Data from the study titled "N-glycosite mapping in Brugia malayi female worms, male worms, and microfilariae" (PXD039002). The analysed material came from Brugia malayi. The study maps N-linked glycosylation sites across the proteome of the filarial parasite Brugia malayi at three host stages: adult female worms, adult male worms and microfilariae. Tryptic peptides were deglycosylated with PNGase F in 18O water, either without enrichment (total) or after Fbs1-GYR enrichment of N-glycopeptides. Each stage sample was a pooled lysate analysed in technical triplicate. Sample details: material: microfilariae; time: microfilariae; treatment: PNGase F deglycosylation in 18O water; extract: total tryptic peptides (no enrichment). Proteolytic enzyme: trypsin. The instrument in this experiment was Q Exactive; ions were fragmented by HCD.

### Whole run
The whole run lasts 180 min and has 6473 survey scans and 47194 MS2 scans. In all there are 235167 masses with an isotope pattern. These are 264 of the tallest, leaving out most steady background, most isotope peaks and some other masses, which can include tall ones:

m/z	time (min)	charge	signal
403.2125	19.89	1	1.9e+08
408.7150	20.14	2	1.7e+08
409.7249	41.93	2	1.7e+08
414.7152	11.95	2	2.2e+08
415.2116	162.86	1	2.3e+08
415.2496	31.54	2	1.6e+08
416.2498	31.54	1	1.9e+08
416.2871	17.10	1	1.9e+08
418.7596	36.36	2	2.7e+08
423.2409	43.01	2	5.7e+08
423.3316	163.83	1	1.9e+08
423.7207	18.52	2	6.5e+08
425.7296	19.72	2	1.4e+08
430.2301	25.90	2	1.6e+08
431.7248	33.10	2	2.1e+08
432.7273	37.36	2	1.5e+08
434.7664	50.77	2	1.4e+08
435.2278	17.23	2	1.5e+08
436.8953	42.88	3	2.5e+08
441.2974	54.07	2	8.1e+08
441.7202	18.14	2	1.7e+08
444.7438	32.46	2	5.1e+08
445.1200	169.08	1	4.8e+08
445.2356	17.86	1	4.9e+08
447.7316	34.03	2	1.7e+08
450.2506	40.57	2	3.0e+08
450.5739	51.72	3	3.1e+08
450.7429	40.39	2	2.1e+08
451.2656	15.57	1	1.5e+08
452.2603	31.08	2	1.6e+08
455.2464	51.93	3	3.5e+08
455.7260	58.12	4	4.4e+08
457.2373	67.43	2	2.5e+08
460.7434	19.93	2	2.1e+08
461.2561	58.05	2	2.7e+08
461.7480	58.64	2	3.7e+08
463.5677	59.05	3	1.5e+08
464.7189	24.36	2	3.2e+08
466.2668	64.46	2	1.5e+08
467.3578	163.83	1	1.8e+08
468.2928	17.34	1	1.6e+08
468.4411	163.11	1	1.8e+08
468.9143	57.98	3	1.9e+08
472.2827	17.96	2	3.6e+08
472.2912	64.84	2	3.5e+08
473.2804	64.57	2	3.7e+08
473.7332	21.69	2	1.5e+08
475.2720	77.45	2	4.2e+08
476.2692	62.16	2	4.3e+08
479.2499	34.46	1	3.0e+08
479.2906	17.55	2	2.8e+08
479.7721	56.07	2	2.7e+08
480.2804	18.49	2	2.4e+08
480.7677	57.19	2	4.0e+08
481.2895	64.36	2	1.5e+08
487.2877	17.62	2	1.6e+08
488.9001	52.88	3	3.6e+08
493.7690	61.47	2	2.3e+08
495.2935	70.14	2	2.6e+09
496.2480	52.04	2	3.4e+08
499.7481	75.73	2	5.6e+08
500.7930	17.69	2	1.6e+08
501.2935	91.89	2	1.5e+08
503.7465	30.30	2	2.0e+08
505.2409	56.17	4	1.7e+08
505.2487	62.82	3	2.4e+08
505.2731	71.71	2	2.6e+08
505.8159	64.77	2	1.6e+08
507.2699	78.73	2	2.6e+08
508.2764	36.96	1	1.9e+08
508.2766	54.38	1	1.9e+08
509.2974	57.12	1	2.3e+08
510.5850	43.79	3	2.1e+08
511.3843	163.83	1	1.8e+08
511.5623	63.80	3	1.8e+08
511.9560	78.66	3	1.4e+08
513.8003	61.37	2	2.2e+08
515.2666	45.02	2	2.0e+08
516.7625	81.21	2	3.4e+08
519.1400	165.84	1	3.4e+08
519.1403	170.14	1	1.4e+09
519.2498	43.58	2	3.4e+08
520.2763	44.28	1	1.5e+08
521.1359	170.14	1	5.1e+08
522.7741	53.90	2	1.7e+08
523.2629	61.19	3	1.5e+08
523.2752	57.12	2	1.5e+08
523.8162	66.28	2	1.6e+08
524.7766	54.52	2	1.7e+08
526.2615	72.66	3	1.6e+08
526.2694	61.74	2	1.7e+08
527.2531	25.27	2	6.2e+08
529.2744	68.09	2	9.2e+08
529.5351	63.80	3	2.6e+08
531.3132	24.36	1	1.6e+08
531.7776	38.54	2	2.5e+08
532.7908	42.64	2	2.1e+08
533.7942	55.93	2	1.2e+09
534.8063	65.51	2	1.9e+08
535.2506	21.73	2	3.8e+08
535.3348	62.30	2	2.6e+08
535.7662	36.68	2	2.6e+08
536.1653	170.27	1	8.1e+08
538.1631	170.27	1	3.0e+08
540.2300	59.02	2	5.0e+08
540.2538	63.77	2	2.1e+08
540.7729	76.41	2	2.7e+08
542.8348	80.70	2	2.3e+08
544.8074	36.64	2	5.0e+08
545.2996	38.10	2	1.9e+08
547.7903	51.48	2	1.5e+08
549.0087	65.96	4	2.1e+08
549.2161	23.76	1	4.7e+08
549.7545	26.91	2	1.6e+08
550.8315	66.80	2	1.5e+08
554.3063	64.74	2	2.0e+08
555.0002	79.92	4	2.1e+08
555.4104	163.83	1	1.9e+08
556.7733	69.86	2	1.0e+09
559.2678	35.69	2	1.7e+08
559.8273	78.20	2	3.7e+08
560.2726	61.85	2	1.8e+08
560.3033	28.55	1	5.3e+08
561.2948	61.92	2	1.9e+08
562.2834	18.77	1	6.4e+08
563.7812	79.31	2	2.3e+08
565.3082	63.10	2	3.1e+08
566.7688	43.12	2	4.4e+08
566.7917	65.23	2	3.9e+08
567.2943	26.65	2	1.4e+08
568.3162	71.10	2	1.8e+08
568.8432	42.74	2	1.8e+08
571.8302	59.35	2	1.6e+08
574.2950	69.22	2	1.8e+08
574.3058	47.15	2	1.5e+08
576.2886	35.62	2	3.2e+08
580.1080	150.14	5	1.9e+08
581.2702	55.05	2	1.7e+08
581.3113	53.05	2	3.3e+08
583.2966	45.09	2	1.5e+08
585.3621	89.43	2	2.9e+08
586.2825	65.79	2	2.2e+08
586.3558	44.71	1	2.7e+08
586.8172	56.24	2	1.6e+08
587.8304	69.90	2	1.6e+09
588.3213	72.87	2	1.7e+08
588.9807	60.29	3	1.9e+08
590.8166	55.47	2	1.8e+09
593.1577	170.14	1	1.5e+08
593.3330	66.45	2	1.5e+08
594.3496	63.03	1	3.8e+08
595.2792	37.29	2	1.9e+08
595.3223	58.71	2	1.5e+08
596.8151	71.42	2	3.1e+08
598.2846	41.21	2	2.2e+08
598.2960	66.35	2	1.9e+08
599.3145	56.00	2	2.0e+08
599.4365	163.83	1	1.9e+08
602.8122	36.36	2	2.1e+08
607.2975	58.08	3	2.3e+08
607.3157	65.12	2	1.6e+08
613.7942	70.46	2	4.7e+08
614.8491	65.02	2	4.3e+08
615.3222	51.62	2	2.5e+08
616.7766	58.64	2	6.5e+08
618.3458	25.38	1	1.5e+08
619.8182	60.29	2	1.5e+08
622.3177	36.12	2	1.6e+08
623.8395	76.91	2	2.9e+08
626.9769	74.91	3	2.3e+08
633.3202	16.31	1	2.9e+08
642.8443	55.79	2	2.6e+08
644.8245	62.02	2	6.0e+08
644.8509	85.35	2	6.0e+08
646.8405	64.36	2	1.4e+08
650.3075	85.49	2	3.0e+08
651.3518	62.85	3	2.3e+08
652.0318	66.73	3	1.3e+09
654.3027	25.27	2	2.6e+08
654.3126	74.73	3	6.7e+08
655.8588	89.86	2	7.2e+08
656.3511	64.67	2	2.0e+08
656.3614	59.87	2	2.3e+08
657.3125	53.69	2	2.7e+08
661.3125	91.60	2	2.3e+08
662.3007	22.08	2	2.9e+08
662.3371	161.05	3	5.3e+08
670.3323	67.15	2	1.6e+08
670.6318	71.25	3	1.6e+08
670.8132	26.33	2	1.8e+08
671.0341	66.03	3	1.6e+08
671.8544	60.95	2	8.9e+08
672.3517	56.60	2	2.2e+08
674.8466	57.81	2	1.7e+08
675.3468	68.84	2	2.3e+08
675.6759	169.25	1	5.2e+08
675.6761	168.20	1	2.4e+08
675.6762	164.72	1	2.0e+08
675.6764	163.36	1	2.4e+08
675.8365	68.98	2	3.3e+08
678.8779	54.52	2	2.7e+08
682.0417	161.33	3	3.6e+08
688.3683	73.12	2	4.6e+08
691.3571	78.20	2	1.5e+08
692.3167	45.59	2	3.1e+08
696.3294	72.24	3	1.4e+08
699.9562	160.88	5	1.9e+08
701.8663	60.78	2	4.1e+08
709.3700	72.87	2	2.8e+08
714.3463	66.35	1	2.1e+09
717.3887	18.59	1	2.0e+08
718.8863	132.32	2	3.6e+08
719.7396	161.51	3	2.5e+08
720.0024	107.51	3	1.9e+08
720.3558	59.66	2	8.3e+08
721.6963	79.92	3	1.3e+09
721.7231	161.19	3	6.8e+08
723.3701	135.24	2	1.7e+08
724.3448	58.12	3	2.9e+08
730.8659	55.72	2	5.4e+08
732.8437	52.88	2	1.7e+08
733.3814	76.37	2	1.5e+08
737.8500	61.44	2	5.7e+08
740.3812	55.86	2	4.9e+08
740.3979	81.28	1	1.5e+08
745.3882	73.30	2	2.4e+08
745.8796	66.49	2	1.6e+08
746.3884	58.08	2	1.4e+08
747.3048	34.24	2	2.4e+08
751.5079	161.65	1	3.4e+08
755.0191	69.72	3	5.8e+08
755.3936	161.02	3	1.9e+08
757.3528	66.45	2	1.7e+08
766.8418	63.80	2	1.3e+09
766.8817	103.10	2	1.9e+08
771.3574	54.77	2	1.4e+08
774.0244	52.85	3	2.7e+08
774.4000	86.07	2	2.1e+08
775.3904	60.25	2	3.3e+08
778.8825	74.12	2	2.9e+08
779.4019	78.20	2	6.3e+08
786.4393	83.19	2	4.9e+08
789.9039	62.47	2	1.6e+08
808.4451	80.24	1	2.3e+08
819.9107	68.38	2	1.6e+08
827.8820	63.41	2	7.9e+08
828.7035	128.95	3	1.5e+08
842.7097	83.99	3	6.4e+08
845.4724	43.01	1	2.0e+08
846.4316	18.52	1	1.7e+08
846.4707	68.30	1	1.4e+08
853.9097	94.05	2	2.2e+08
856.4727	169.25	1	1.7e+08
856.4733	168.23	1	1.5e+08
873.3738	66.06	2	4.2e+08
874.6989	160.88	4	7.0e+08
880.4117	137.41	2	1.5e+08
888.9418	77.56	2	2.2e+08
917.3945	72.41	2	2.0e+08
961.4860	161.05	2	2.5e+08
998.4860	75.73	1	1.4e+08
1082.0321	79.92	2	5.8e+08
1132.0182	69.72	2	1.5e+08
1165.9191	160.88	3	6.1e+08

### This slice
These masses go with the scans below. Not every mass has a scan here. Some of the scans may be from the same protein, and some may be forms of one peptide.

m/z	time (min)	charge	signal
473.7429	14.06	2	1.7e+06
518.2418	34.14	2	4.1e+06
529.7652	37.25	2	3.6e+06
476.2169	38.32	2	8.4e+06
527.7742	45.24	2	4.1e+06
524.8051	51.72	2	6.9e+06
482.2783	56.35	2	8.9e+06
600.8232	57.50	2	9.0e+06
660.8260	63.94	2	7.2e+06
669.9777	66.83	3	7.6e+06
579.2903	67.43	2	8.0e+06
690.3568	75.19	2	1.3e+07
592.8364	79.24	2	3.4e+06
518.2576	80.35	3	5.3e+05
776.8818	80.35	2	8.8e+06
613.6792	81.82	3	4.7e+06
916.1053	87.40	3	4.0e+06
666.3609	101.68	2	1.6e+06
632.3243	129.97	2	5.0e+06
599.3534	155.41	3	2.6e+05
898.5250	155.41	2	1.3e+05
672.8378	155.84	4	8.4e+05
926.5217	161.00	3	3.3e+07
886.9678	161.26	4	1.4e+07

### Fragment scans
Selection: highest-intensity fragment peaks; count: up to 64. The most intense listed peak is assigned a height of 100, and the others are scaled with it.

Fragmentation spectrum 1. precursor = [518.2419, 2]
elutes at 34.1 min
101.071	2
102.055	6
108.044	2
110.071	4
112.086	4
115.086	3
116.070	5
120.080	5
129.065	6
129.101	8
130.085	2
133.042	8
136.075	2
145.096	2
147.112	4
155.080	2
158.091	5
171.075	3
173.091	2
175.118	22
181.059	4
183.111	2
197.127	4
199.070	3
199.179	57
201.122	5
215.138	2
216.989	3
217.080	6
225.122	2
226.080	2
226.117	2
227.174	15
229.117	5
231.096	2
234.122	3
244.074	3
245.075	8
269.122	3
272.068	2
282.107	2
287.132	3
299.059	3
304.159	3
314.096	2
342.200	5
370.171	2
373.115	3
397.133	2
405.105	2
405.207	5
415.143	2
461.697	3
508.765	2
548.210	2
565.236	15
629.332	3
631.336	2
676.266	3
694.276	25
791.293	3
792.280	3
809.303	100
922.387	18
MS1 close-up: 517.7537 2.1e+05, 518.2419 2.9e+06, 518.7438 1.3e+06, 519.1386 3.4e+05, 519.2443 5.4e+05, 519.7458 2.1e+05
Best hit: LLDEC[Carbamidomethyl]TER, secure, 99%
Source protein: Cytochrome b-c1 complex subunit 6 (Bm6047, A0A0H5SHJ5)
Assignments: [(175.118, "y1"), (304.159, "y2"), (405.207, "y3"), (565.236, "y4"), (694.276, "y5"), (809.303, "y6"), (922.387, "y7"), (461.697, "y7 2+"), (227.174, "b2"), (342.200, "b3"), (158.091, "y1-NH3"), (287.132, "y2-NH3"), (548.210, "y4-NH3"), (676.266, "y5-H2O"), (791.293, "y6-H2O"), (792.280, "y6-NH3"), (199.179, "a2"), (201.122, "int. LD-CO"), (217.080, "int. DE-CO"), (229.117, "int. LD"), (231.096, "int. TE"), (245.075, "int. DE"), (405.105, "int. DEC[Carbamidomethyl]"), (102.055, "imm(E)"), (112.086, "imm(R-NH3)"), (133.042, "imm(C(cam))")]

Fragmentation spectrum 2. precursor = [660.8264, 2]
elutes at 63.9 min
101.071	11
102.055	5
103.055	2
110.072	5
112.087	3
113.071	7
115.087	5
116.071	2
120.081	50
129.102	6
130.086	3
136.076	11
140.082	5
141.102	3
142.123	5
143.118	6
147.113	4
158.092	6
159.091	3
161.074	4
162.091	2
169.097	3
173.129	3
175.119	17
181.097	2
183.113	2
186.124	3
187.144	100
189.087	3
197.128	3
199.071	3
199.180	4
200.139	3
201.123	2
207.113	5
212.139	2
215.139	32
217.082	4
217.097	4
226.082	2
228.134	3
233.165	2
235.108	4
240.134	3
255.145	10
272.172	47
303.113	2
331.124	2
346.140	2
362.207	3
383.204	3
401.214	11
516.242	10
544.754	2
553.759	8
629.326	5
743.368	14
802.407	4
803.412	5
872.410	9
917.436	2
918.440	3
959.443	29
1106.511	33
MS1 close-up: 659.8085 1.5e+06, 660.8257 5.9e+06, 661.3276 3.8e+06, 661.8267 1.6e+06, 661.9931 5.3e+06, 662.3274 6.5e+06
Best hit: TLFSENLDEPR, secure, 99%
Source protein: Bm5765, isoform d (Bm5765, A0A1P6C6K0)
Assignments: [(175.119, "y1"), (272.172, "y2"), (401.214, "y3"), (516.242, "y4"), (629.326, "y5"), (743.368, "y6"), (872.410, "y7"), (959.443, "y8"), (1106.511, "y9"), (553.759, "y9 2+"), (215.139, "b2"), (362.207, "b3"), (158.092, "y1-NH3"), (255.145, "y2-NH3"), (383.204, "y3-H2O"), (544.754, "y9-H2O 2+"), (197.128, "b2-H2O"), (187.144, "a2"), (189.087, "int. SE-CO"), (199.071, "int. SE-H2O"), (200.139, "int. NL-CO"), (207.113, "int. FS-CO"), (217.082, "int. SE"), (217.097, "int. FS-H2O"), (228.134, "int. NL"), (235.108, "int. FS"), (331.124, "int. SEN"), (102.055, "imm(E)"), (112.087, "imm(R-NH3)"), (120.081, "imm(F)")]

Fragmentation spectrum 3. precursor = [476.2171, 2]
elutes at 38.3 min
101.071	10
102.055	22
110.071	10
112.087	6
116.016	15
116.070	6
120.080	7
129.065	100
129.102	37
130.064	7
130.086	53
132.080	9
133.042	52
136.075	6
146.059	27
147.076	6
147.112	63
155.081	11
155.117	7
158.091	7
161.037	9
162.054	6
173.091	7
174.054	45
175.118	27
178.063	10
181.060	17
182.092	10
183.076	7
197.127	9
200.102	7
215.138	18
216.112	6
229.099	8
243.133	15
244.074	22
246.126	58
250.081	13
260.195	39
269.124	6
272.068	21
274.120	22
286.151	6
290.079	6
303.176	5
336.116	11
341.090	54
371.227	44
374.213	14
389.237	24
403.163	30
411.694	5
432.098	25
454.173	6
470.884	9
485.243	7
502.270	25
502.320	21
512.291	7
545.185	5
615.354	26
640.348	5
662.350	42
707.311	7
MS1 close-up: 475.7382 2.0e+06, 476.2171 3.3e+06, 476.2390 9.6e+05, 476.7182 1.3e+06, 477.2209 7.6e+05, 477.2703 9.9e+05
Best hit: EC[Carbamidomethyl]C[Carbamidomethyl]IEIK, secure, 99%
Source protein: Bm2004 (Bm2004, A0A0H5SPE4)
Assignments: [(147.112, "y1"), (260.195, "y2"), (389.237, "y3"), (502.320, "y4"), (662.350, "y5"), (411.694, "y6 2+"), (290.079, "b2"), (129.102, "y1-H2O"), (130.086, "y1-NH3"), (371.227, "y3-H2O"), (272.068, "b2-H2O"), (432.098, "b3-H2O"), (545.185, "b4-H2O"), (102.055, "a1"), (403.163, "int. C[Carbamidomethyl]IE"), (133.042, "imm(C(cam))")]

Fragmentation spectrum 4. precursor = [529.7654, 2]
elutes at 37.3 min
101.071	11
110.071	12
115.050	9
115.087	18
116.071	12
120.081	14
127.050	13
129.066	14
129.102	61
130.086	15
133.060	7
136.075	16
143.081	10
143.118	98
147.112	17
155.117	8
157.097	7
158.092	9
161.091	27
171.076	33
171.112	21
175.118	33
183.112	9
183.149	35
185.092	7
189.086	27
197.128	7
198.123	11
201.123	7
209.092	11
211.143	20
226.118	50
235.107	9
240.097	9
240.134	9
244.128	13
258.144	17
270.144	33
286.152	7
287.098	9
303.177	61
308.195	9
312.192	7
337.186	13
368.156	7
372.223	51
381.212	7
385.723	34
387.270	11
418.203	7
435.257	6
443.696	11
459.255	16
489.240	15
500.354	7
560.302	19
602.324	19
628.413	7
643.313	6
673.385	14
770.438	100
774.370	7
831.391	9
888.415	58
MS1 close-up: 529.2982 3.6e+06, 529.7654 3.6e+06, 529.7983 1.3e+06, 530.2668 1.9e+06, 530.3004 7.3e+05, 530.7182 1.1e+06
Best hit: GIGGGDLADQR, secure, 99%
Source protein: Bm9529 (Bm9529, A0A0K0JZL4)
Assignments: [(175.118, "y1"), (303.177, "y2"), (418.203, "y3"), (489.240, "y4"), (602.324, "y5"), (774.370, "y7"), (831.391, "y8"), (888.415, "y9"), (171.112, "b2"), (158.092, "y1-NH3"), (286.152, "y2-NH3"), (143.118, "a2"), (287.098, "int. GGGD"), (101.071, "imm(Q)")]

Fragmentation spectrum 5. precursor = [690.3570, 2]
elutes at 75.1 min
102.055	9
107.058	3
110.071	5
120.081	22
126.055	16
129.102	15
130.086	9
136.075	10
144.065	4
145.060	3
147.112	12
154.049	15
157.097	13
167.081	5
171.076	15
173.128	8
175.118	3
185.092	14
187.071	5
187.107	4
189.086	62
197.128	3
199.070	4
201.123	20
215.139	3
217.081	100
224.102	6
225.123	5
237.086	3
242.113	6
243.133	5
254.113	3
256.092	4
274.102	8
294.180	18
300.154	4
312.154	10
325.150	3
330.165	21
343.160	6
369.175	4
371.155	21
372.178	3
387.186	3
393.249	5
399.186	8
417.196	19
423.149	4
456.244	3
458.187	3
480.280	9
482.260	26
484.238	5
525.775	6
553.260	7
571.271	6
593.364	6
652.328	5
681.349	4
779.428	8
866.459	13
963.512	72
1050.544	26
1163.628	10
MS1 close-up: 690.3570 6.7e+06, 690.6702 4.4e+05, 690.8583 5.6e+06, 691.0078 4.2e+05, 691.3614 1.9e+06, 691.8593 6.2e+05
Best hit: SELSPSGELSVFK, secure, 99%
Source protein: Bm11028 (Bm11028, A0A0H5SR87)
Assignments: [(147.112, "y1"), (294.180, "y2"), (393.249, "y3"), (480.280, "y4"), (593.364, "y5"), (779.428, "y7"), (866.459, "y8"), (963.512, "y9"), (482.260, "y9 2+"), (1050.544, "y10"), (525.775, "y10 2+"), (1163.628, "y11"), (217.081, "b2"), (330.165, "b3"), (417.196, "b4"), (129.102, "y1-H2O"), (130.086, "y1-NH3"), (199.070, "b2-H2O"), (312.154, "b3-H2O"), (399.186, "b4-H2O"), (189.086, "a2"), (681.349, "parent-H2O 2+"), (145.060, "int. SG"), (157.097, "int. SP-CO"), (167.081, "int. SP-H2O"), (173.128, "int. LS-CO"), (185.092, "int. SP"), (187.071, "int. GE"), (187.107, "int. SV"), (201.123, "int. LS"), (215.139, "int. EL-CO"), (224.102, "int. PSG-H2O"), (225.123, "int. EL-H2O"), (242.113, "int. PSG"), (243.133, "int. EL"), (256.092, "int. SGE-H2O"), (274.102, "int. SGE"), (300.154, "int. GEL"), (371.155, "int. PSGE"), (387.186, "int. SGEL"), (484.238, "int. PSGEL"), (571.271, "int. PSGELS"), (102.055, "imm(E)"), (120.081, "imm(F)")]

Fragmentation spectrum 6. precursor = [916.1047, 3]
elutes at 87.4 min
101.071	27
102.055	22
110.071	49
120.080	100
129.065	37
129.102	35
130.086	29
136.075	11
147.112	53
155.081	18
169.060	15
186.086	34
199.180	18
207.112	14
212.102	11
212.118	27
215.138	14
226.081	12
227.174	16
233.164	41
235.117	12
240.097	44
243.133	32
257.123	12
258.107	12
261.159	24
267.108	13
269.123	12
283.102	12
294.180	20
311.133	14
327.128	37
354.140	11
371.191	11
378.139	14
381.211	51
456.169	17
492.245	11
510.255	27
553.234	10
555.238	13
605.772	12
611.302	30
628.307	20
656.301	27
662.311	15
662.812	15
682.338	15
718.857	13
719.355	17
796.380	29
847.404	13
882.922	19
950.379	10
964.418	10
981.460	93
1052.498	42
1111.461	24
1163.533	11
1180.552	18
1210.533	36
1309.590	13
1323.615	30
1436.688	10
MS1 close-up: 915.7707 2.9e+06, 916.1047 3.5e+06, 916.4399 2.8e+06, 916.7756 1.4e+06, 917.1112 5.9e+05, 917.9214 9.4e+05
Best hit: unassigned

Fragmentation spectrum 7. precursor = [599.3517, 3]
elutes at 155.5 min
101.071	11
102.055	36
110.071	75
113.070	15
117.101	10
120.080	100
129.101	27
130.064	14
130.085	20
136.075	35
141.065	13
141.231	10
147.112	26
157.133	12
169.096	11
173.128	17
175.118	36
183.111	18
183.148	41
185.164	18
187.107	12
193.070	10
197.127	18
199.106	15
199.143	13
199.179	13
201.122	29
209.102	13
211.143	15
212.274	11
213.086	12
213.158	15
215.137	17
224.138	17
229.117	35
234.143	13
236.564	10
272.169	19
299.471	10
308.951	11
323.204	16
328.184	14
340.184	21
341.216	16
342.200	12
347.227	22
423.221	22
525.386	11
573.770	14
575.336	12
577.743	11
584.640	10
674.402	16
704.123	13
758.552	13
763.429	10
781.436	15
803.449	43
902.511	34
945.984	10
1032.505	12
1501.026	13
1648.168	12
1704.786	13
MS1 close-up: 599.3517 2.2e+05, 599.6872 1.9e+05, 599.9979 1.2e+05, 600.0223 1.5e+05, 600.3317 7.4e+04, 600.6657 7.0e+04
Best hit: QLVPIETLVEVVELSK, secure, 99%
Source protein: C2H2-type domain-containing protein (Bm17571, A0A4E9FFK3)
Assignments: [(147.112, "y1"), (234.143, "y2"), (347.227, "y3"), (575.336, "y5"), (674.402, "y6"), (803.449, "y7"), (902.511, "y8"), (341.216, "b3"), (781.436, "b7"), (129.101, "y1-H2O"), (130.085, "y1-NH3"), (224.138, "b2-H2O"), (323.204, "b3-H2O"), (763.429, "b7-H2O"), (101.071, "a1"), (328.184, "int. VEV"), (340.184, "int. PIE"), (342.200, "int. LVE"), (102.055, "imm(E)")]

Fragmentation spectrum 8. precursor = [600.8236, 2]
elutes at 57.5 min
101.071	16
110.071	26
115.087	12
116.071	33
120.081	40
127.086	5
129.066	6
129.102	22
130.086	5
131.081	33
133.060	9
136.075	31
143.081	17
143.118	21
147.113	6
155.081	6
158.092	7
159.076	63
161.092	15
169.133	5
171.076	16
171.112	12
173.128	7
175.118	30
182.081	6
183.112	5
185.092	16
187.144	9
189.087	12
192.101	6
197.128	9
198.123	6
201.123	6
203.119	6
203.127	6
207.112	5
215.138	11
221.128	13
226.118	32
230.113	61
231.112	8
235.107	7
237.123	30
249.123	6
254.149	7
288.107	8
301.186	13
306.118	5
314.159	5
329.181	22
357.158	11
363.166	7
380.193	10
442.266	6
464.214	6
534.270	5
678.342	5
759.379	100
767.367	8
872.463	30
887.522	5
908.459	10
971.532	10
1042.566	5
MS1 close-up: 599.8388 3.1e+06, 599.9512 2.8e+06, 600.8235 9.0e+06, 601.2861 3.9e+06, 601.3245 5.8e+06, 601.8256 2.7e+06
Best hit: SAAVLPQMVER, secure, 99%
Source protein: Bm2004 (Bm2004, A0A0H5SPE4)
Assignments: [(175.118, "y1"), (534.270, "y4"), (759.379, "y6"), (380.193, "y6 2+"), (872.463, "y7"), (971.532, "y8"), (1042.566, "y9"), (159.076, "b2"), (230.113, "b3"), (329.181, "b4"), (442.266, "b5"), (158.092, "y1-NH3"), (131.081, "a2"), (301.186, "a4"), (357.158, "int. PQM"), (101.071, "imm(Q)")]

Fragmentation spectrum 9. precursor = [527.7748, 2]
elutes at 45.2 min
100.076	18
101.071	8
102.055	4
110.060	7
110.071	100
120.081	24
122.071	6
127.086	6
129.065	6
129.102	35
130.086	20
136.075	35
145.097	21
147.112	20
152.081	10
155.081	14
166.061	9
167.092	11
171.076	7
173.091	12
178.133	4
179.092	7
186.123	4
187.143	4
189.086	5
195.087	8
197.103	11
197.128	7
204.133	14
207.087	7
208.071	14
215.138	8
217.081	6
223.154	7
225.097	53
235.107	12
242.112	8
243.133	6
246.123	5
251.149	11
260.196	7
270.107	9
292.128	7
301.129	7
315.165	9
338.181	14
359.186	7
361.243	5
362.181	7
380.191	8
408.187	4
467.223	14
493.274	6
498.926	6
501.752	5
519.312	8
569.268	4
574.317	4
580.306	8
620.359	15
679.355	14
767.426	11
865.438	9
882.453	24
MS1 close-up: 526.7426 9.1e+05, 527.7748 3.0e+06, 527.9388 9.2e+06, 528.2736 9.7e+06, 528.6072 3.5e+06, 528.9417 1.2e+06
Best hit: ATDFTSATLK, secure, 99%
Source protein: Bm11028 (Bm11028, A0A0H5SR87)
Assignments: [(147.112, "y1"), (260.196, "y2"), (361.243, "y3"), (519.312, "y5"), (620.359, "y6"), (767.426, "y7"), (882.453, "y8"), (173.091, "b2"), (129.102, "y1-H2O"), (130.086, "y1-NH3"), (155.081, "b2-H2O"), (270.107, "b3-H2O"), (145.097, "a2"), (120.081, "imm(F)")]

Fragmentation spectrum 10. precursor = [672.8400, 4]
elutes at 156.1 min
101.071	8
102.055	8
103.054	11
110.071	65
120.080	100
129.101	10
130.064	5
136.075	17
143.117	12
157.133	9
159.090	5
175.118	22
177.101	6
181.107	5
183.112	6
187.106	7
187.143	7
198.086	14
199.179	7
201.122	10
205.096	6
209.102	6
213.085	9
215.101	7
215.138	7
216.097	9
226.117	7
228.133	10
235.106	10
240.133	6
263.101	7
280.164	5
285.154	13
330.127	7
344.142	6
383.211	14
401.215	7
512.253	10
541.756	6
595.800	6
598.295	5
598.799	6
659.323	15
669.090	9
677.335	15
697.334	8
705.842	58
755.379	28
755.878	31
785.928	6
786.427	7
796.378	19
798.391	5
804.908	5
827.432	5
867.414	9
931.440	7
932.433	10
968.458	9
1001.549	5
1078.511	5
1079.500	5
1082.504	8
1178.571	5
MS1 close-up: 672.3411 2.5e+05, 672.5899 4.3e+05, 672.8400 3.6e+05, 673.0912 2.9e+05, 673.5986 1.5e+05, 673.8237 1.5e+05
Best hit: INGIGFDVDFVVGSALNTAHFEAHR picked at isotope +2, secure, 99%
Source protein: Bm11028 (Bm11028, A0A0H5SR87)
Assignments: [(175.118, "y1"), (383.211, "y3"), (512.253, "y4"), (659.323, "y5"), (796.378, "y6"), (867.414, "y7"), (968.458, "y8"), (1082.504, "y9"), (541.756, "y9 2+"), (598.295, "y10 2+"), (677.335, "y12 2+"), (705.842, "y13 2+"), (755.379, "y14 2+"), (804.908, "y15 2+"), (228.133, "b2"), (285.154, "b3"), (931.440, "b9"), (1078.511, "b10"), (1178.571, "y10-NH3"), (697.334, "y13-NH3 2+"), (177.101, "int. GF-CO"), (181.107, "int. AH-CO"), (187.106, "int. DV-CO"), (198.086, "int. NT-H2O"), (205.096, "int. GF"), (209.102, "int. AH"), (215.101, "int. DV"), (216.097, "int. NT"), (235.106, "int. FD-CO"), (263.101, "int. FD"), (330.127, "int. DVD"), (102.055, "imm(E)"), (110.071, "imm(H)"), (120.080, "imm(F)"), (598.799, "y10 2+ iso1"), (755.878, "y14 2+ iso1")]

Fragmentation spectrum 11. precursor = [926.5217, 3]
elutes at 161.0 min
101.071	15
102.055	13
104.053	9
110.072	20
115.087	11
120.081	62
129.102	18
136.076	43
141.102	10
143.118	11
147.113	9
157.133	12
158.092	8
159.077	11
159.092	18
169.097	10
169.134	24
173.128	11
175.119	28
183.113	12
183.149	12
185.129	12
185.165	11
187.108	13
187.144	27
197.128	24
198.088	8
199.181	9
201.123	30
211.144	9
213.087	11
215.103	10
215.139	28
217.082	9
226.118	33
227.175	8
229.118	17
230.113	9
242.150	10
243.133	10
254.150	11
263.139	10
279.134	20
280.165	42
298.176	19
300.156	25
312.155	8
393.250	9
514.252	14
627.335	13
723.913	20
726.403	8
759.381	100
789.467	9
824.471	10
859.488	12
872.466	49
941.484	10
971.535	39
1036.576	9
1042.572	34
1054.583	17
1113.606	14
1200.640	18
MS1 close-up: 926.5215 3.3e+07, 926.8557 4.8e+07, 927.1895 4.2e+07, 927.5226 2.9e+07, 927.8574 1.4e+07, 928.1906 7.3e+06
Against scan 8, this peptide measures about 1576.91 Da heavier. The peaks in common include that scan's y1, y6, y7, y8 and y9.
Best hit: LADVDIVNTLPVTLLSAAVLPQMVER, secure, 99%
Source protein: Bm2004 (Bm2004, A0A0H5SPE4)
Assignments: [(175.119, "y1"), (759.381, "y6"), (872.466, "y7"), (971.535, "y8"), (1042.572, "y9"), (1113.606, "y10"), (1200.640, "y11"), (185.129, "b2"), (300.156, "b3"), (514.252, "b5"), (627.335, "b6"), (726.403, "b7"), (1054.583, "b10"), (158.092, "y1-NH3"), (1036.576, "b10-H2O"), (157.133, "a2"), (230.113, "int. SAA"), (242.150, "int. AAV"), (280.165, "int. PVT-H2O"), (298.176, "int. PVT"), (101.071, "imm(Q)"), (102.055, "imm(E)"), (104.053, "imm(M)")]

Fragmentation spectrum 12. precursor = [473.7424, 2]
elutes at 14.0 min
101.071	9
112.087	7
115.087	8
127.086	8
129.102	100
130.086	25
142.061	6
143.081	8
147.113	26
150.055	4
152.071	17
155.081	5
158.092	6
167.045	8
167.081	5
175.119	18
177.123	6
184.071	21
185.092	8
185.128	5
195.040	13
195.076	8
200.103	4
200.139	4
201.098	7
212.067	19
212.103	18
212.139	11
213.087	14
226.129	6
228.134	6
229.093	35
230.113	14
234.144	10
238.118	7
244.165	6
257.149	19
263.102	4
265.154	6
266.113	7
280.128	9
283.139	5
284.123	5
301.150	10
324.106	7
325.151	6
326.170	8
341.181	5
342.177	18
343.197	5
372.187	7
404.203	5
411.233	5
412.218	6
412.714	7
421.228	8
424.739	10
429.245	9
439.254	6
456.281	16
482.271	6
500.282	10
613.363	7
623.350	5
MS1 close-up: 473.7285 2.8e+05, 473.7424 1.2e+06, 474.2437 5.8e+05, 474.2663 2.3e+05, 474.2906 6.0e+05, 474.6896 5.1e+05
Best hit: unknown

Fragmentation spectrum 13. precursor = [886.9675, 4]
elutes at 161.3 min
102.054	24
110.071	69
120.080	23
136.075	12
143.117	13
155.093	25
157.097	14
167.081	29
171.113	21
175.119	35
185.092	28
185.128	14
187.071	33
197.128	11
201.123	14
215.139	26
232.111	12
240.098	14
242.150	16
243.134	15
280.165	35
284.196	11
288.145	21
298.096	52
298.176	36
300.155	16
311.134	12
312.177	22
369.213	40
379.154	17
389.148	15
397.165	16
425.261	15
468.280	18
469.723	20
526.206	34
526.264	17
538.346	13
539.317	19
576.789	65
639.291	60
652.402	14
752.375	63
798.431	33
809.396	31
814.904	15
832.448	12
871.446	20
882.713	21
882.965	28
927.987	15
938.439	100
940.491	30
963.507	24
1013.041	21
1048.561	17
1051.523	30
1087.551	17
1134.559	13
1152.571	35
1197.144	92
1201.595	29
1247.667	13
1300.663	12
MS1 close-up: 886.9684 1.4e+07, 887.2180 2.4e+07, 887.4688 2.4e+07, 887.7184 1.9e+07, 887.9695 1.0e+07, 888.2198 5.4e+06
Best hit: HC[Carbamidomethyl]VELLGELTPSLAVALLEQAVNFGSEELLHR, secure, 99%
Source protein: Bm11028 (Bm11028, A0A0H5SR87)
Assignments: [(175.119, "y1"), (312.177, "y2"), (425.261, "y3"), (538.346, "y4"), (940.491, "y8"), (1087.551, "y9"), (1201.595, "y10"), (1300.663, "y11"), (814.904, "y14 2+"), (871.446, "y15 2+"), (927.987, "y16 2+"), (963.507, "y17 2+"), (1013.041, "y18 2+"), (1048.561, "y19 2+"), (1197.144, "y22 2+"), (798.431, "y22 3+"), (1247.667, "y23 2+"), (298.096, "b2"), (397.165, "b3"), (526.206, "b4"), (639.291, "b5"), (752.375, "b6"), (809.396, "b7"), (938.439, "b8"), (469.723, "b8 2+"), (1051.523, "b9"), (526.264, "b9 2+"), (1152.571, "b10"), (576.789, "b10 2+"), (379.154, "b3-H2O"), (1134.559, "b10-H2O"), (882.713, "parent-NH3 4+"), (143.117, "int. LG-CO"), (157.097, "int. PS-CO"), (167.081, "int. PS-H2O"), (171.113, "int. LG"), (185.092, "int. PS"), (185.128, "int. LA"), (187.071, "int. GE"), (197.128, "int. LT-H2O"), (201.123, "int. SL"), (215.139, "int. LT"), (242.150, "int. AVA"), (243.134, "int. EL"), (280.165, "int. PSL-H2O"), (284.196, "int. LLG"), (298.176, "int. PSL"), (300.155, "int. LGE"), (369.213, "int. PSLA"), (389.148, "int. C[Carbamidomethyl]VE"), (468.280, "int. PSLAV"), (539.317, "int. PSLAVA"), (102.054, "imm(E)"), (110.071, "imm(H)"), (120.080, "imm(F)"), (882.965, "parent-NH3 4+ iso1")]

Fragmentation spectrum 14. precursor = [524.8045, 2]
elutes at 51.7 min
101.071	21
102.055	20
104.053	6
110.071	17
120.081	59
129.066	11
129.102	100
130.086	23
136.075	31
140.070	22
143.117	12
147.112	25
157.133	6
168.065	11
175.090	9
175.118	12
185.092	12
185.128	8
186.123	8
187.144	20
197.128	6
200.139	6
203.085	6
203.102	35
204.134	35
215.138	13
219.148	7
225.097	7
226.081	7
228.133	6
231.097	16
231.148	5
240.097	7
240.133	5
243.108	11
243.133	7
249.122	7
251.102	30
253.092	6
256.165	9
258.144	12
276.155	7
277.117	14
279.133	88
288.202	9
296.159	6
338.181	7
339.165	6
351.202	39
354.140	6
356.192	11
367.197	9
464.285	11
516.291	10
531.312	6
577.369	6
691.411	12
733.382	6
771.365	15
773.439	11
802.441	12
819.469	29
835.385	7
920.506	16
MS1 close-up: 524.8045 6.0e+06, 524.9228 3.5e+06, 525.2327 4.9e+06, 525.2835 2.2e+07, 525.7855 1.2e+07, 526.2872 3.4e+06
Best hit: KFEIAALEK, secure, 99%
Source protein: Bm11028 (Bm11028, A0A0H5SR87)
Assignments: [(147.112, "y1"), (276.155, "y2"), (531.312, "y5"), (773.439, "y7"), (920.506, "y8"), (129.102, "y1-H2O"), (130.086, "y1-NH3"), (258.144, "y2-H2O"), (516.291, "parent-NH3 2+"), (102.055, "imm(E)"), (120.081, "imm(F)")]
Likely also present: TEQNLIFGK (2+, m/z 525.28): y2 204.134, b2 231.097, y3 351.202, y4 464.285, y5 577.369, y6 691.411, y7 819.469

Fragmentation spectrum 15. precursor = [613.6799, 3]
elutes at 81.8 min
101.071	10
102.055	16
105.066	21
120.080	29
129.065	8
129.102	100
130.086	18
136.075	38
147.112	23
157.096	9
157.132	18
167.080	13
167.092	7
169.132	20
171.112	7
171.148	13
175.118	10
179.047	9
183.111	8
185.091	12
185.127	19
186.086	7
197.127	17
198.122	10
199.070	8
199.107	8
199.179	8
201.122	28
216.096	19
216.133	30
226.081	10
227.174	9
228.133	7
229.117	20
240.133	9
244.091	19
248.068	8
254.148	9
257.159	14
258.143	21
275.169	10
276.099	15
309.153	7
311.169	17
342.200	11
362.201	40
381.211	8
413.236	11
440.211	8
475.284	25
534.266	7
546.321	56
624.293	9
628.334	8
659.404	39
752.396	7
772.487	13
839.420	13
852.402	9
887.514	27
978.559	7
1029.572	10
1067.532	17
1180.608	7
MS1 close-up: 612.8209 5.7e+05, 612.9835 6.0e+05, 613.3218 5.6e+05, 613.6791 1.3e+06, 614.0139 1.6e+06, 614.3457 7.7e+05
Best hit: SKPSPVNELDILALSQK, secure, 99%
Source protein: Bm9529 (Bm9529, A0A0K0JZL4)
Assignments: [(147.112, "y1"), (275.169, "y2"), (362.201, "y3"), (475.284, "y4"), (546.321, "y5"), (659.404, "y6"), (772.487, "y7"), (887.514, "y8"), (216.133, "b2"), (157.096, "b3 2+"), (839.420, "b8"), (1067.532, "b10"), (534.266, "b10 2+"), (1180.608, "b11"), (129.102, "y1-H2O"), (130.086, "y1-NH3"), (257.159, "y2-H2O"), (258.143, "y2-NH3"), (198.122, "b2-H2O"), (199.107, "b2-NH3"), (240.133, "b5-H2O 2+"), (311.169, "int. PVN"), (342.200, "int. LDI"), (381.211, "int. PSPV"), (413.236, "int. DILA"), (440.211, "int. PVNE"), (624.293, "int. PSPVNE"), (101.071, "imm(Q)"), (102.055, "imm(E)")]

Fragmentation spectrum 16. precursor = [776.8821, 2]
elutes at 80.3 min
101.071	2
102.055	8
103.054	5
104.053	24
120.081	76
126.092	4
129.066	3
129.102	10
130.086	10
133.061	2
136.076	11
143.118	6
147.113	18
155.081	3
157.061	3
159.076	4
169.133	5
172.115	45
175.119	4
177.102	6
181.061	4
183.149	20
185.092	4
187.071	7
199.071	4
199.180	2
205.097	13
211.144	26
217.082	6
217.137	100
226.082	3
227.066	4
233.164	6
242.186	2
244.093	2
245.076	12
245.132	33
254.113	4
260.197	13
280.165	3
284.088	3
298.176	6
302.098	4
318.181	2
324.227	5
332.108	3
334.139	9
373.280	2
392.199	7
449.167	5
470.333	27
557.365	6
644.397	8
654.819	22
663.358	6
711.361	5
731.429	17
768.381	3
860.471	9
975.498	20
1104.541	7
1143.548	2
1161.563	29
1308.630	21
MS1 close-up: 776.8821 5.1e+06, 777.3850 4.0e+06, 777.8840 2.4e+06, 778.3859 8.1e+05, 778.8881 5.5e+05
Best hit: MLFGEDESSSPLIK, secure, 99%
Source protein: Bm11028 (Bm11028, A0A0H5SR87)
Assignments: [(147.113, "y1"), (260.197, "y2"), (373.280, "y3"), (470.333, "y4"), (557.365, "y5"), (644.397, "y6"), (731.429, "y7"), (860.471, "y8"), (975.498, "y9"), (1104.541, "y10"), (1161.563, "y11"), (1308.630, "y12"), (654.819, "y12 2+"), (711.361, "y13 2+"), (245.132, "b2"), (392.199, "b3"), (129.102, "y1-H2O"), (130.086, "y1-NH3"), (242.186, "y2-H2O"), (1143.548, "y11-H2O"), (217.137, "a2"), (159.076, "int. GE-CO"), (177.102, "int. FG-CO"), (183.149, "int. PL-CO"), (185.092, "int. SP"), (187.071, "int. GE"), (199.071, "int. ES-H2O"), (205.097, "int. FG"), (211.144, "int. PL"), (217.082, "int. ES"), (227.066, "int. ED-H2O"), (245.076, "int. ED"), (280.165, "int. SPL-H2O"), (284.088, "int. GED-H2O"), (298.176, "int. SPL"), (302.098, "int. GED"), (318.181, "int. LFG"), (324.227, "int. PLI"), (332.108, "int. DES"), (334.139, "int. FGE"), (449.167, "int. FGED"), (102.055, "imm(E)"), (104.053, "imm(M)"), (120.081, "imm(F)")]

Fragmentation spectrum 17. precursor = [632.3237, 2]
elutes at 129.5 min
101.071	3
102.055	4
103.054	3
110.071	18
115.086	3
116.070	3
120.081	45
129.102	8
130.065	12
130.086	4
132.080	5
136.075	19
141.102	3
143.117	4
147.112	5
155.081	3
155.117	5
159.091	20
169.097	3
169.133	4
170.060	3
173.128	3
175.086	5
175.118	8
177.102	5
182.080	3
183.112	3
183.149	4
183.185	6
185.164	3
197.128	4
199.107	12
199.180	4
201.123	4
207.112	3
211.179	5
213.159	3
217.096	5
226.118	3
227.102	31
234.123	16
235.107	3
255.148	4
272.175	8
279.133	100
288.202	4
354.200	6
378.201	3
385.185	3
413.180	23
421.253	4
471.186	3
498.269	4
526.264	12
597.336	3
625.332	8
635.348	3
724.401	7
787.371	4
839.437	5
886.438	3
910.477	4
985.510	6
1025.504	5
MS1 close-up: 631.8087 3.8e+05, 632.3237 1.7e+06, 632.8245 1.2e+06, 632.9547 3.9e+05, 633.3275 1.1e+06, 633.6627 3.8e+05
Best hit: NFPEWIVVPY, uncertain, 40%; another sequence or form, uncertain, 60%
Source protein: Bm2004 (Bm2004, A0A0H5SPE4), if the peptide is right
Assignments: [(182.080, "y1"), (279.133, "y2"), (378.201, "y3"), (787.371, "b6"), (886.438, "b7"), (985.510, "b8"), (471.186, "b4-NH3"), (234.123, "a2"), (169.133, "int. VP-CO"), (185.164, "int. IV-CO"), (197.128, "int. VP"), (199.107, "int. PE-CO"), (213.159, "int. IV"), (227.102, "int. PE"), (413.180, "int. PEW"), (526.264, "int. PEWI"), (625.332, "int. PEWIV"), (724.401, "int. PEWIVV"), (102.055, "imm(E)"), (120.081, "imm(F)"), (136.075, "imm(Y)"), (159.091, "imm(W)")]

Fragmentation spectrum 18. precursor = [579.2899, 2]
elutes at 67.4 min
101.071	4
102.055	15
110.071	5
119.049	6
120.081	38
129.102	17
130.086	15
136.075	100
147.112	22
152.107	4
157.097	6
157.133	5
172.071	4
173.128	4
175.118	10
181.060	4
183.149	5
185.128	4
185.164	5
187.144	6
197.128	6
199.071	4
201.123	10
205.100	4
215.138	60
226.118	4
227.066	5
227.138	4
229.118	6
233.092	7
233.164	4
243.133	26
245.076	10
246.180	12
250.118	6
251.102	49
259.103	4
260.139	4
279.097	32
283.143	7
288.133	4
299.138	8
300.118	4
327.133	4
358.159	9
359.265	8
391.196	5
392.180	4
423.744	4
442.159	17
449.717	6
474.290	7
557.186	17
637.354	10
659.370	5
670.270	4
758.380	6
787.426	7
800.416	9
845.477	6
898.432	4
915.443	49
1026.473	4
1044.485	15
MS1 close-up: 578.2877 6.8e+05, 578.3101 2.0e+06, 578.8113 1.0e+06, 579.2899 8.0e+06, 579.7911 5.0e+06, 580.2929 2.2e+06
Best hit: LEDYYDIVK, secure, 99%
Source protein: Bm4523, isoform j (Bm4523, A0A1P6C1K5)
Assignments: [(147.112, "y1"), (246.180, "y2"), (359.265, "y3"), (474.290, "y4"), (637.354, "y5"), (800.416, "y6"), (915.443, "y7"), (1044.485, "y8"), (243.133, "b2"), (358.159, "b3"), (129.102, "y1-H2O"), (130.086, "y1-NH3"), (1026.473, "y8-H2O"), (215.138, "a2"), (201.123, "int. DI-CO"), (227.066, "int. ED-H2O"), (229.118, "int. DI"), (245.076, "int. ED"), (251.102, "int. DY-CO"), (279.097, "int. DY"), (299.138, "int. YY-CO"), (327.133, "int. YY"), (392.180, "int. YDI"), (442.159, "int. DYY"), (557.186, "int. DYYD"), (102.055, "imm(E)"), (136.075, "imm(Y)")]

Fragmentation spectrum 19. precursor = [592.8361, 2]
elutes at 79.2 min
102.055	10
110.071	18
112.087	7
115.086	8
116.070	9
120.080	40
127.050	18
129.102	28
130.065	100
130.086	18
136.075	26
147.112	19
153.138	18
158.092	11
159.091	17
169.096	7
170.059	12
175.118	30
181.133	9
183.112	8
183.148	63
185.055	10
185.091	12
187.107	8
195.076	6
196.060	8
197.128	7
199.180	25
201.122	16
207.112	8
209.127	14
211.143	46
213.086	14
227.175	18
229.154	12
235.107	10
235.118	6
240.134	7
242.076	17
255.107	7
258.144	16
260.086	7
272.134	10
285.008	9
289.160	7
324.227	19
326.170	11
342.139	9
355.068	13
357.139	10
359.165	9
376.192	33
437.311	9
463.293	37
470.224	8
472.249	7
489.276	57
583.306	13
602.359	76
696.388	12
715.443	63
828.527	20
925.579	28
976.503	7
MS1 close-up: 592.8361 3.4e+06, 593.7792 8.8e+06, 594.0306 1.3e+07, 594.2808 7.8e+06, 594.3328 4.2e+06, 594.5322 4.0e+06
Best hit: GSDPLLLLSNR, secure, 99%
Source protein: Bm5765, isoform d (Bm5765, A0A1P6C6K0)
Assignments: [(175.118, "y1"), (289.160, "y2"), (376.192, "y3"), (489.276, "y4"), (602.359, "y5"), (715.443, "y6"), (828.527, "y7"), (925.579, "y8"), (463.293, "y8 2+"), (260.086, "b3"), (357.139, "b4"), (470.224, "b5"), (583.306, "b6"), (696.388, "b7"), (158.092, "y1-NH3"), (272.134, "y2-NH3"), (359.165, "y3-NH3"), (472.249, "y4-NH3"), (127.050, "b2-H2O"), (242.076, "b3-H2O"), (324.227, "int. PLL"), (326.170, "int. DPL"), (437.311, "int. PLLL"), (112.087, "imm(R-NH3)")]

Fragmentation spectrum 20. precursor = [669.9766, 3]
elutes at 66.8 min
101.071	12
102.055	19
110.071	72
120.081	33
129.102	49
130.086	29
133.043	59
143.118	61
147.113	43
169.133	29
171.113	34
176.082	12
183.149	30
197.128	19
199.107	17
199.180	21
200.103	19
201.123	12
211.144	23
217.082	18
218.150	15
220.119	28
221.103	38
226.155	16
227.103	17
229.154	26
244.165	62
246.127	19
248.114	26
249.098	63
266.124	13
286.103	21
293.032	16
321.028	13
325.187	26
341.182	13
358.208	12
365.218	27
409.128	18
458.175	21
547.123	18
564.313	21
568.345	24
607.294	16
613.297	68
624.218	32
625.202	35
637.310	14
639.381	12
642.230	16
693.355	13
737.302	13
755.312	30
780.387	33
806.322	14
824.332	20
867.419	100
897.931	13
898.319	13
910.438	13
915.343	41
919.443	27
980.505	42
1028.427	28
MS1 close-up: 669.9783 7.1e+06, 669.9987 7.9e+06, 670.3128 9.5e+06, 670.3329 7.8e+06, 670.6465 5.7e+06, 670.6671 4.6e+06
Best hit: QHC[Carbamidomethyl]TDIC[Carbamidomethyl]IISSEAQFAK, probable, 90%
Source protein: BMA-PQN-16, isoform e (Bma-pqn-16, A0A1I9FZT3)
Assignments: [(147.113, "y1"), (218.150, "y2"), (365.218, "y3"), (564.313, "y5"), (693.355, "y6"), (780.387, "y7"), (867.419, "y8"), (980.505, "y9"), (266.124, "b2"), (642.230, "b5"), (755.312, "b6"), (915.343, "b7"), (458.175, "b7 2+"), (1028.427, "b8"), (129.102, "y1-H2O"), (130.086, "y1-NH3"), (201.123, "y2-NH3"), (248.114, "b2-H2O"), (249.098, "b2-NH3"), (409.128, "b3-NH3"), (624.218, "b5-H2O"), (625.202, "b5-NH3"), (737.302, "b6-H2O"), (898.319, "b7-NH3"), (101.071, "a1"), (200.103, "int. AQ"), (217.082, "int. TD"), (102.055, "imm(E)"), (110.071, "imm(H)"), (120.081, "imm(F)"), (133.043, "imm(C(cam))")]

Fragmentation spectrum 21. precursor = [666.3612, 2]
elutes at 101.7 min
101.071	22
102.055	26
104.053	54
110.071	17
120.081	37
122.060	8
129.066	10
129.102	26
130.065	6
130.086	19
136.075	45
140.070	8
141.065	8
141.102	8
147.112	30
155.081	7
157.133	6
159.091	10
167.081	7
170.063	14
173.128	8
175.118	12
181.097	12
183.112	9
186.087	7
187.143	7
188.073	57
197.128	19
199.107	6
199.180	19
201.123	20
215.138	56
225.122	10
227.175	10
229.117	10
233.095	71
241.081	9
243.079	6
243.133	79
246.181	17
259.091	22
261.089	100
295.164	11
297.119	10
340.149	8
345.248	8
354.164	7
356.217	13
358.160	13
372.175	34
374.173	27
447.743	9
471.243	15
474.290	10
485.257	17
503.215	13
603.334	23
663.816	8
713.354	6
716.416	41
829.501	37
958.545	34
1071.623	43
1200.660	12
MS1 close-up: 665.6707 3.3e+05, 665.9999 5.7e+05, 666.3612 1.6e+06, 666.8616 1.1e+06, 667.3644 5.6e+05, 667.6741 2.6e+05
Best hit: MELEIIEEVVK, secure, 99%
Source protein: Bm11028 (Bm11028, A0A0H5SR87)
Assignments: [(147.112, "y1"), (246.181, "y2"), (345.248, "y3"), (474.290, "y4"), (603.334, "y5"), (716.416, "y6"), (829.501, "y7"), (958.545, "y8"), (1071.623, "y9"), (1200.660, "y10"), (261.089, "b2"), (374.173, "b3"), (503.215, "b4"), (129.102, "y1-H2O"), (130.086, "y1-NH3"), (243.079, "b2-H2O"), (233.095, "a2"), (199.180, "int. II-CO"), (201.123, "int. EV-CO"), (215.138, "int. EL-CO"), (225.122, "int. EL-H2O"), (227.175, "int. II"), (229.117, "int. EV"), (241.081, "int. EE-H2O"), (243.133, "int. EL"), (259.091, "int. EE"), (340.149, "int. EEV-H2O"), (354.164, "int. ELE-H2O"), (356.217, "int. LEI"), (358.160, "int. EEV"), (372.175, "int. ELE"), (471.243, "int. IEEV"), (485.257, "int. ELEI"), (102.055, "imm(E)"), (104.053, "imm(M)")]

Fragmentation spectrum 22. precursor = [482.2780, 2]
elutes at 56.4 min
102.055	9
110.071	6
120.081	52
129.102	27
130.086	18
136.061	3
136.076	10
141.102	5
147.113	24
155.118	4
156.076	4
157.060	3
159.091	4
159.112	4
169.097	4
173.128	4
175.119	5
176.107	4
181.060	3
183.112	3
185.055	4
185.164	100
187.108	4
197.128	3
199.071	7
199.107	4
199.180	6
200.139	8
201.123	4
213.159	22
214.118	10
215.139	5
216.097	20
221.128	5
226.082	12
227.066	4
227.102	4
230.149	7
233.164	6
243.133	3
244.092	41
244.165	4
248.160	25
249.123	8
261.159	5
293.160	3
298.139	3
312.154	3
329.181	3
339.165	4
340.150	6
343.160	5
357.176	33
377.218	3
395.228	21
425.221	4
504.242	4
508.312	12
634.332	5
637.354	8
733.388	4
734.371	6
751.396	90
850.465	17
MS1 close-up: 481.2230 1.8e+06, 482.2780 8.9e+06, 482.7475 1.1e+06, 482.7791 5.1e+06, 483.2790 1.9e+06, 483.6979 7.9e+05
Best hit: LVNELFTK, secure, 99%
Source protein: Bm4523, isoform j (Bm4523, A0A1P6C1K5)
Assignments: [(147.113, "y1"), (248.160, "y2"), (395.228, "y3"), (508.312, "y4"), (637.354, "y5"), (751.396, "y6"), (850.465, "y7"), (213.159, "b2"), (129.102, "y1-H2O"), (130.086, "y1-NH3"), (230.149, "y2-H2O"), (377.218, "y3-H2O"), (733.388, "y6-H2O"), (734.371, "y6-NH3"), (185.164, "a2"), (214.118, "int. VN"), (215.139, "int. EL-CO"), (216.097, "int. NE-CO"), (221.128, "int. FT-CO"), (226.082, "int. NE-H2O"), (233.164, "int. LF-CO"), (243.133, "int. EL"), (244.092, "int. NE"), (249.123, "int. FT"), (261.159, "int. LF"), (339.165, "int. NEL-H2O"), (343.160, "int. VNE"), (357.176, "int. NEL"), (504.242, "int. NELF"), (102.055, "imm(E)"), (120.081, "imm(F)")]

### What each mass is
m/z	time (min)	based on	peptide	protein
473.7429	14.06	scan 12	unassigned	-
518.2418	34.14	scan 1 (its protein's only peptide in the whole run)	LLDEC[Carbamidomethyl]TER	Cytochrome b-c1 complex subunit 6 (A0A0H5SHJ5) (rests on one peptide)
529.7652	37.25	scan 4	GIGGGDLADQR	Bm9529 (A0A0K0JZL4)
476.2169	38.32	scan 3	EC[Carbamidomethyl]C[Carbamidomethyl]IEIK	Bm2004 (A0A0H5SPE4)
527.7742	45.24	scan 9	ATDFTSATLK	Bm11028 (A0A0H5SR87)
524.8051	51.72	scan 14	KFEIAALEK	Bm11028 (A0A0H5SR87)
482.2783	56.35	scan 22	LVNELFTK	Bm4523, isoform j (A0A1P6C1K5)
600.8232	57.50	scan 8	SAAVLPQMVER	Bm2004 (A0A0H5SPE4)
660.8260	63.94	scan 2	TLFSENLDEPR	Bm5765, isoform d (A0A1P6C6K0)
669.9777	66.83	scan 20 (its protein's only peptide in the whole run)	QHC[Carbamidomethyl]TDIC[Carbamidomethyl]IISSEAQFAK	Bma-pqn-16 (rests on one peptide)
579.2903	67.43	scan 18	LEDYYDIVK	Bm4523, isoform j (A0A1P6C1K5)
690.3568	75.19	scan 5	SELSPSGELSVFK	Bm11028 (A0A0H5SR87)
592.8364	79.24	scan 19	GSDPLLLLSNR	Bm5765, isoform d (A0A1P6C6K0)
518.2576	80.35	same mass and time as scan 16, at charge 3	MLFGEDESSSPLIK	Bm11028 (A0A0H5SR87)
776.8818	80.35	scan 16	MLFGEDESSSPLIK	Bm11028 (A0A0H5SR87)
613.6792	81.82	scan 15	SKPSPVNELDILALSQK	Bm9529 (A0A0K0JZL4)
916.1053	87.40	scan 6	unassigned	-
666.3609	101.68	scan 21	MELEIIEEVVK	Bm11028 (A0A0H5SR87)
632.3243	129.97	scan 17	NFPEWIVVPY (only a guess)	Bm2004 (A0A0H5SPE4), if the peptide is right
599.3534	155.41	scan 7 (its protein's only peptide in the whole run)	QLVPIETLVEVVELSK	C2H2-type domain-containing protein (A0A4E9FFK3) (rests on one peptide)
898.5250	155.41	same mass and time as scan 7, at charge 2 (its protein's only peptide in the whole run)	QLVPIETLVEVVELSK	C2H2-type domain-containing protein (A0A4E9FFK3) (rests on one peptide)
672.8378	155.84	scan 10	INGIGFDVDFVVGSALNTAHFEAHR picked at isotope +2	Bm11028 (A0A0H5SR87)
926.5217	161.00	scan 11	LADVDIVNTLPVTLLSAAVLPQMVER	Bm2004 (A0A0H5SPE4)
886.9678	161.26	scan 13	HC[Carbamidomethyl]VELLGELTPSLAVALLEQAVNFGSEELLHR	Bm11028 (A0A0H5SR87)

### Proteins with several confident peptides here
- Scans 2 and 19: 2 peptides of Bm5765, isoform d (Bm5765, A0A1P6C6K0). These scans cover residues 483-493 and 607-617 of its 942 residues.
- Scans 3, 8 and 11: 3 peptides of Bm2004 (Bm2004, A0A0H5SPE4). These scans cover residues 94-100 and 154-179 of its 317 residues. Scan 17 may belong here too.
- Scans 4 and 15: 2 peptides of Bm9529 (Bm9529, A0A0K0JZL4). These scans cover residues 67-83 and 145-155 of its 288 residues.
- Scans 5, 9, 10, 13, 14, 16 and 21: 7 peptides of Bm11028 (Bm11028, A0A0H5SR87). These scans cover residues 132-142, 156-180, 193-206, 262-302, 335-347 and 502-511 of its 655 residues.
- Scans 18 and 22: 2 peptides of Bm4523, isoform j (Bm4523, A0A1P6C1K5). These scans cover residues 405-412 and 432-440 of its 1197 residues.